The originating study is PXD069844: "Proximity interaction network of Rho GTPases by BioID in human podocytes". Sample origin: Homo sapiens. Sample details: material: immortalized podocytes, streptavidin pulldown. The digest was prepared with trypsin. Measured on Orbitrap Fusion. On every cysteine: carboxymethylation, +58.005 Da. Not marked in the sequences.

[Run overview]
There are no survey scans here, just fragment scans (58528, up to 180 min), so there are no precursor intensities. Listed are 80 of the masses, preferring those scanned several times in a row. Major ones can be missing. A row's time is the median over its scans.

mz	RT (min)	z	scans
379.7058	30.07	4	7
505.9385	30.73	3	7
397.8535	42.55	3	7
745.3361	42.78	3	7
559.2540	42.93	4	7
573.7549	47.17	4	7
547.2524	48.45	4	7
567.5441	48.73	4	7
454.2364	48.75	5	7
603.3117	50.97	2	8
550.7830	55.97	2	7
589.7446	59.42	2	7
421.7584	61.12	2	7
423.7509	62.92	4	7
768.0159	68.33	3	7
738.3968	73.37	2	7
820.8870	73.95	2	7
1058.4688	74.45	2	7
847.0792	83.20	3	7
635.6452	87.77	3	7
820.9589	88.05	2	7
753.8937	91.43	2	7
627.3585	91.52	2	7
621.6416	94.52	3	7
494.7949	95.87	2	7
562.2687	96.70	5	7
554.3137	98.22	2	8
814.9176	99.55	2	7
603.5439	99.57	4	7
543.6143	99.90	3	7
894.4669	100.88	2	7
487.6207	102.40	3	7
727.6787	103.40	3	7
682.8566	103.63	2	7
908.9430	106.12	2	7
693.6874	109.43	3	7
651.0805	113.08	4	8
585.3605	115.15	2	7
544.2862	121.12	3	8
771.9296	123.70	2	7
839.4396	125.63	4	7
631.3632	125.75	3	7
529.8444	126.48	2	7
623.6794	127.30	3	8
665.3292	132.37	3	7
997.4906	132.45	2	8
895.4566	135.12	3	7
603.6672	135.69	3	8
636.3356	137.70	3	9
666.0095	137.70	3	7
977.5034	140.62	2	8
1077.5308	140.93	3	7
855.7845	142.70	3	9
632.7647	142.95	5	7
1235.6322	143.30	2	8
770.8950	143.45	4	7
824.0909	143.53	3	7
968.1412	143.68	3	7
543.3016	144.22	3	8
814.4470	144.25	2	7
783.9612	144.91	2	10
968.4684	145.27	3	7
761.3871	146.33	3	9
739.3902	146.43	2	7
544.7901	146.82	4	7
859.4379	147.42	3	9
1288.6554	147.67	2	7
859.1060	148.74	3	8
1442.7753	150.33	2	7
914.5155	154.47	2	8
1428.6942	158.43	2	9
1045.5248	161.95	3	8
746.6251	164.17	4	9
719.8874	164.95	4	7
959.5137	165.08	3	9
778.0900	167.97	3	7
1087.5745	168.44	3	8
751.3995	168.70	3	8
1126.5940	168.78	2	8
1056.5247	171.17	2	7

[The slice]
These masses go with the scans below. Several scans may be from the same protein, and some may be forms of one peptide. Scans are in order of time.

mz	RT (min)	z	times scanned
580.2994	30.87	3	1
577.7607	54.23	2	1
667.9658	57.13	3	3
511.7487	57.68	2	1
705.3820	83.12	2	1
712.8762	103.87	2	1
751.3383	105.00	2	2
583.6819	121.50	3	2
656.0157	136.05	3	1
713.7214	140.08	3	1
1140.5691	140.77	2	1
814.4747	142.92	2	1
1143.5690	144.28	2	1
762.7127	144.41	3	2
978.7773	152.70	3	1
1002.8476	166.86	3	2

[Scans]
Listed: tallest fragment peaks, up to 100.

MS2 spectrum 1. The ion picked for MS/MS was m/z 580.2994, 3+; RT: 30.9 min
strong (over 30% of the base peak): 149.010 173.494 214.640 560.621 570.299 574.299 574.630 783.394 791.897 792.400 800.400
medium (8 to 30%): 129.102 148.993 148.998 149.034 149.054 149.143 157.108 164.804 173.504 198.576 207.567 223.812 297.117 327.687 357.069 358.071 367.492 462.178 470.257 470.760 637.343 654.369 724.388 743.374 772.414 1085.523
Top hit: RPAEATSSPTSPERPR
Estimated confidence: highly likely, 90%
Fragment assignments: {"157.108": "y1-H2O", "214.640": "y3^2", "327.687": "y5^2", "470.257": "y8^2", "470.760": "y8^2 13C", "574.299": "p-H2O^3", "574.630": "p-NH3^3", "637.343": "y5-NH3", "654.369": "y5", "743.374": "y14^2", "783.394": "y15-NH3^2", "791.897": "y15^2", "792.400": "y15^2 13C", "800.400": "b8", "1085.523": "b11"}

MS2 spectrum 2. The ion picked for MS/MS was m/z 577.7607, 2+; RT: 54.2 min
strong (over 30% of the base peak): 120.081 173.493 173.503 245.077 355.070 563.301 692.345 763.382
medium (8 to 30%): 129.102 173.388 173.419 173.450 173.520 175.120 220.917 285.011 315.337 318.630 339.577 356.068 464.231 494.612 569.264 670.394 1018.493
Top hit: EDFAEVCKR
Estimated confidence: almost certain, 99%
Fragment assignments: {"120.081": "immonium F", "175.120": "y1", "245.077": "b2", "464.231": "y3", "563.301": "y4", "692.345": "y5", "763.382": "y6"}

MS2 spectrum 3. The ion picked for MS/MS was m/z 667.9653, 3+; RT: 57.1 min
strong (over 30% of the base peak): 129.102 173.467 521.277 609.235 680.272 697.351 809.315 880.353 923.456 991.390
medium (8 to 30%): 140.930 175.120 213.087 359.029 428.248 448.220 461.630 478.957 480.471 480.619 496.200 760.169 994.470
Top hit: IKADPDGPEAQAEACSGER
Estimated confidence: almost certain, 99%
Fragment assignments: {"175.120": "y1", "213.087": "internal-DP", "428.248": "b4", "448.220": "y4", "496.200": "y9-NH3^2", "609.235": "y5", "680.272": "y6", "697.351": "b7", "809.315": "y7", "880.353": "y8", "923.456": "b9", "991.390": "y9-NH3"}

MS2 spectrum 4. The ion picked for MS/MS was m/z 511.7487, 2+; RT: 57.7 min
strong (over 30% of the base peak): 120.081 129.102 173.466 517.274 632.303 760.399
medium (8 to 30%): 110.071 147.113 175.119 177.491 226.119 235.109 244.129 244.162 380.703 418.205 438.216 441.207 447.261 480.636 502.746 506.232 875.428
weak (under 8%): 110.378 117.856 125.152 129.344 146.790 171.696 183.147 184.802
Top hit: FDKDVNER
Estimated confidence: almost certain, 99%
Fragment assignments: {"120.081": "immonium F", "175.119": "y1", "235.109": "a2", "244.129": "internal-DK", "380.703": "y6^2", "418.205": "y3", "438.216": "y7^2", "502.746": "p-H2O^2", "506.232": "b4", "517.274": "y4", "632.303": "y5", "760.399": "y6", "875.428": "y7"}

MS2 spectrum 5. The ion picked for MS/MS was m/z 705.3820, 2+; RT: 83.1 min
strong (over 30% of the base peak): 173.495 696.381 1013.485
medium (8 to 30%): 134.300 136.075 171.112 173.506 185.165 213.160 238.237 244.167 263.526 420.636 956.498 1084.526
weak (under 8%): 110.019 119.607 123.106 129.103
Top hit: IVLAGCVPQAQPR
Estimated confidence: highly likely, 90%
Fragment assignments: {"185.165": "a2", "213.160": "b2", "696.381": "y6", "1013.485": "y9", "1084.526": "y10"}

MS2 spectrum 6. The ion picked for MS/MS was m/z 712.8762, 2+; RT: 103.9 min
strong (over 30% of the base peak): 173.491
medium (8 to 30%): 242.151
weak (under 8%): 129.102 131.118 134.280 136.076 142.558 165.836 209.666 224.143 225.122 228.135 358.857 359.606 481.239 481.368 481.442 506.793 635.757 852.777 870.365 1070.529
Top hit: LQLCYQLTTVGK
Estimated confidence: about even, 60%
Fragment assignments: {"129.102": "y1-H2O", "136.076": "immonium Y", "224.143": "b2-H2O", "225.122": "b2-NH3", "242.151": "b2", "1070.529": "y9"}

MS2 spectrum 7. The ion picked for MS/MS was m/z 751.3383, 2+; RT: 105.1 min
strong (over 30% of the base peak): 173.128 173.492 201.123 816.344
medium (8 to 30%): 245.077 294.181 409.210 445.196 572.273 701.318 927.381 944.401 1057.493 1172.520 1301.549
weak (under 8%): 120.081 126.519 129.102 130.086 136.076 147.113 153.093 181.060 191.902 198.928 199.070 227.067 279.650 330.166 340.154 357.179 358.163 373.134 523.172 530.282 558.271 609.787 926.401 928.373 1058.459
Top hit: SLEDLQDEYDFK
Estimated confidence: almost certain, 99%
Fragment assignments: {"120.081": "immonium F", "129.102": "y1-H2O", "130.086": "y1-NH3", "136.076": "immonium Y", "147.113": "y1", "173.128": "a2", "201.123": "b2", "227.067": "internal-ED-H2O", "245.077": "internal-ED", "294.181": "y2", "330.166": "b3", "340.154": "internal-LED-H2O", "357.179": "internal-DLQ", "358.163": "internal-LED", "373.134": "internal-QDE", "409.210": "y3", "445.196": "b4", "523.172": "internal-DEYD", "530.282": "a5", "558.271": "b5", "572.273": "y4", "701.318": "y5", "816.344": "y6", "926.401": "y7-H2O", "927.381": "y7-NH3", "944.401": "y7", "1057.493": "y8", "1172.520": "y9", "1301.549": "y10"}

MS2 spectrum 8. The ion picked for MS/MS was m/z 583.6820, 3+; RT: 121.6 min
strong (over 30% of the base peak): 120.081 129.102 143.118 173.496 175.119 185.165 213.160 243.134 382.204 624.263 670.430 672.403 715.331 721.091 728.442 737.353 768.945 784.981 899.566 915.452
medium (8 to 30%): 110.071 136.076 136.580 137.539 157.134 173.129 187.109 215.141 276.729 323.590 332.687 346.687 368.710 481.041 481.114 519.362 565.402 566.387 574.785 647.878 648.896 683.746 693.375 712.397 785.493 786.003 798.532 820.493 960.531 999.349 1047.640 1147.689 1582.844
Top hit: LVLEFTFTKPVLSVR
Estimated confidence: almost certain, 99%
Fragment assignments: {"120.081": "immonium F", "175.119": "y1", "185.165": "a2", "213.160": "b2", "647.878": "y11^2", "670.430": "y6", "712.397": "y12^2", "768.945": "y13^2", "798.532": "y7", "899.566": "y8", "1147.689": "y10"}

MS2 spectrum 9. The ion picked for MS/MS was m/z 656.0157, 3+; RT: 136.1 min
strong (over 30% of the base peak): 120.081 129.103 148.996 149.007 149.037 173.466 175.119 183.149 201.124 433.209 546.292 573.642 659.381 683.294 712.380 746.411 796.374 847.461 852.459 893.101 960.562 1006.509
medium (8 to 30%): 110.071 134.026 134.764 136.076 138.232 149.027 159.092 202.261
Top hit: IAAEHCIPLLTSLLEER
Estimated confidence: almost certain, 99%
Fragment assignments: {"110.071": "immonium H", "175.119": "y1", "201.124": "internal-SL", "433.209": "y3", "546.292": "y4", "659.381": "y5", "683.294": "b6", "746.411": "y6", "796.374": "b7", "847.461": "y7", "960.562": "y8", "1006.509": "b9"}

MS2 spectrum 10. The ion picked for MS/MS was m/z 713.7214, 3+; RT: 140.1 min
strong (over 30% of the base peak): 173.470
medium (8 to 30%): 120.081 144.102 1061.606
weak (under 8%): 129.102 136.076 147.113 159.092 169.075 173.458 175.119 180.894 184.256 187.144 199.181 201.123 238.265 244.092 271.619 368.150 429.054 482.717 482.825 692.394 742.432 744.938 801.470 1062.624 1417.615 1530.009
Top hit: ENFFLGGVTLPLKDFNLSK
Estimated confidence: highly likely, 90%
Fragment assignments: {"120.081": "immonium F", "129.102": "y1-H2O", "147.113": "y1", "244.092": "b2", "744.938": "y14^2", "801.470": "y15^2", "1061.606": "y9"}

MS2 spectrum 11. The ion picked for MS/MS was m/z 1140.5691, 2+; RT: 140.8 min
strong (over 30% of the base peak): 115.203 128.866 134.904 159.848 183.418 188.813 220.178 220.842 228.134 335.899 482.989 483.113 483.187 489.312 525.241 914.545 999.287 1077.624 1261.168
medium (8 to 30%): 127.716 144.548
Top hit: VQVPNCDEIFYAGTGNLLLR
Estimated confidence: about even, 60%
Fragment assignments: {"228.134": "b2", "914.545": "y9", "1077.624": "y10"}

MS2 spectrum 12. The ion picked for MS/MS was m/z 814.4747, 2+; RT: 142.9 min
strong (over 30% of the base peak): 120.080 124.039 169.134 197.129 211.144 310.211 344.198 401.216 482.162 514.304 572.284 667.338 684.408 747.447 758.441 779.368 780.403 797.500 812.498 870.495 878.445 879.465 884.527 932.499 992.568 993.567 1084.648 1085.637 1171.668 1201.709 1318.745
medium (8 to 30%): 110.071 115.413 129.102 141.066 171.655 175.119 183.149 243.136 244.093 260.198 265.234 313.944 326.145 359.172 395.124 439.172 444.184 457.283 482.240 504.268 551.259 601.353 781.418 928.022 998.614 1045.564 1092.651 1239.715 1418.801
Top hit: LPVFSSLSLGLLPER
Estimated confidence: almost certain, 99%
Fragment assignments: {"120.080": "immonium F", "175.119": "y1", "183.149": "a2", "211.144": "b2", "310.211": "b3", "344.198": "internal-PVF", "401.216": "y3", "457.283": "b4", "514.304": "y4", "684.408": "y6", "797.500": "y7", "884.527": "y8", "1084.648": "y10", "1171.668": "y11", "1318.745": "y12"}

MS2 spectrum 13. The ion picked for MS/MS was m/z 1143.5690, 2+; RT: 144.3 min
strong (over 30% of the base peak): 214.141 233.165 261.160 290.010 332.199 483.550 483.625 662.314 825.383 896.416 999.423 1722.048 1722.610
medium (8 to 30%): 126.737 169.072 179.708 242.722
Top hit: FLAITTDCLQLLAYGNQESK
Estimated confidence: more likely than not, 80%
Other candidates: FLAITTDCLQILAYGNQESK (less likely, 10%)
Leucine and isoleucine cannot be told apart here.
Fragment assignments for the first candidate: {"233.165": "a2", "261.160": "b2", "332.199": "b3", "662.314": "y6", "825.383": "y7", "896.416": "y8"}

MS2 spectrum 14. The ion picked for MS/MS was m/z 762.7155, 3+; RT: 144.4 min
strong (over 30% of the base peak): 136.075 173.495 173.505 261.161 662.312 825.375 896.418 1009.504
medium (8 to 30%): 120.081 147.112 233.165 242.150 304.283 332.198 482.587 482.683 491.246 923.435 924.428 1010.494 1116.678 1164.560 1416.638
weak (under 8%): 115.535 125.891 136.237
Top hit: FLAITTDCLQLLAYGNQESK
Estimated confidence: highly likely, 85%
Other candidates: FLAITTDCLQILAYGNQESK (less likely, 10%)
Leucine and isoleucine cannot be told apart here.
Fragment assignments for the first candidate: {"120.081": "immonium F", "136.075": "immonium Y", "147.112": "y1", "233.165": "a2", "242.150": "internal-LQ", "261.161": "b2", "332.198": "b3", "491.246": "y4", "662.312": "y6", "825.375": "y7", "896.418": "y8", "923.435": "b8", "1009.504": "y9", "1164.560": "b10"}

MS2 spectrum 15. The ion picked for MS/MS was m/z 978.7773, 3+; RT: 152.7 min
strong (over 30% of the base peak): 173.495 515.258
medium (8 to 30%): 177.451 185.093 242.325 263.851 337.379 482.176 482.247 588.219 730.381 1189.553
Top hit: PSASCDTLLDDIEDIVSQEDSKPQDR
Estimated confidence: about even, 60%
Fragment assignments: {"185.093": "b2", "515.258": "y4", "730.381": "y6", "1189.553": "y10"}

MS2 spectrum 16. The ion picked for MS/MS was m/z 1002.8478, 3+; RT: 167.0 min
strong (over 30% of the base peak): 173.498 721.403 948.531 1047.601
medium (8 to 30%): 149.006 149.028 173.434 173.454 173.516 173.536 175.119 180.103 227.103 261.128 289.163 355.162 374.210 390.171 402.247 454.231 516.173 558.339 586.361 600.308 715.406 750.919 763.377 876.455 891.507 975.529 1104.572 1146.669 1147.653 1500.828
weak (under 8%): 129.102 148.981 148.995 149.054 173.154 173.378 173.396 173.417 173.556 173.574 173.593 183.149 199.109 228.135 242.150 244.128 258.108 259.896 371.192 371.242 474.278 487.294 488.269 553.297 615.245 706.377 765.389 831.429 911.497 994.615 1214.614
Top hit: LM(ox)EPIYLVEIQCPEQVVGGIYGVLNR
Estimated confidence: almost certain, 99%
Fragment assignments: {"175.119": "y1", "199.109": "internal-EP-CO", "227.103": "internal-EP", "228.135": "internal-QV", "242.150": "internal-IQ", "258.108": "internal-EQ", "261.128": "b2", "289.163": "y2", "355.162": "internal-PEQ", "371.192": "internal-EIQ", "374.210": "internal-PIY", "390.171": "b3", "402.247": "y3", "454.231": "internal-PEQV", "487.294": "internal-PIYL", "553.297": "internal-PEQVV", "558.339": "y5", "586.361": "internal-PIYLV", "600.308": "b5", "715.406": "internal-PIYLVE", "721.403": "y6", "750.919": "y14^2", "763.377": "b6", "831.429": "y15^2", "876.455": "b7", "891.507": "y8", "948.531": "y9", "975.529": "b8", "1047.601": "y10", "1104.572": "b9", "1146.669": "y11", "1500.828": "y14"}

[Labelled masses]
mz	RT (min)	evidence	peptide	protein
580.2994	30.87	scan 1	RPAEATSSPTSPERPR	MMTAG2
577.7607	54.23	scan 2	EDFAEVCKR	MMTAG2
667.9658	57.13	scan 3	IKADPDGPEAQAEACSGER	NHP2
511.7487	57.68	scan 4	FDKDVNER	STAT1
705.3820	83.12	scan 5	IVLAGCVPQAQPR	CDKAL1
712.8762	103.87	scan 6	LQLCYQLTTVGK (uncertain)	COPA, if the peptide is right
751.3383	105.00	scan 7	SLEDLQDEYDFK	STAT1
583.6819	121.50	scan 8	LVLEFTFTKPVLSVR	WDR45
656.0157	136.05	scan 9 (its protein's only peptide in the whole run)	IAAEHCIPLLTSLLEER	XPO4 (rests on one peptide)
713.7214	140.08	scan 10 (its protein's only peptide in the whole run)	ENFFLGGVTLPLKDFNLSK	PIK3C2A (rests on one peptide)
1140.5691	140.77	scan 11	VQVPNCDEIFYAGTGNLLLR (uncertain)	COPA, if the peptide is right
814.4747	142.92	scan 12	LPVFSSLSLGLLPER	FAM171A1
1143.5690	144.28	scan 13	FLAITTDCLQLLAYGNQESK (I or L uncertain)	JUP (or a close relative)
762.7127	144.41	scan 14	FLAITTDCLQLLAYGNQESK	JUP (or a close relative)
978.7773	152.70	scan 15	PSASCDTLLDDIEDIVSQEDSKPQDR (uncertain)	CDKAL1, if the peptide is right
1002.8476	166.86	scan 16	LM(ox)EPIYLVEIQCPEQVVGGIYGVLNR	EEF2

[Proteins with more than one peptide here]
- Scans 1 and 2: 2 peptides of Multiple myeloma tumor-associated protein 2 (MMTAG2, Q9BU76). These scans cover residues 97-105 and 210-225 of its 263 residues.
- Scans 4 and 7: 2 peptides of Signal transducer and activator of transcription 1-alpha/beta (STAT1, P42224). These scans cover residues 162-173 and 364-371 of its 750 residues.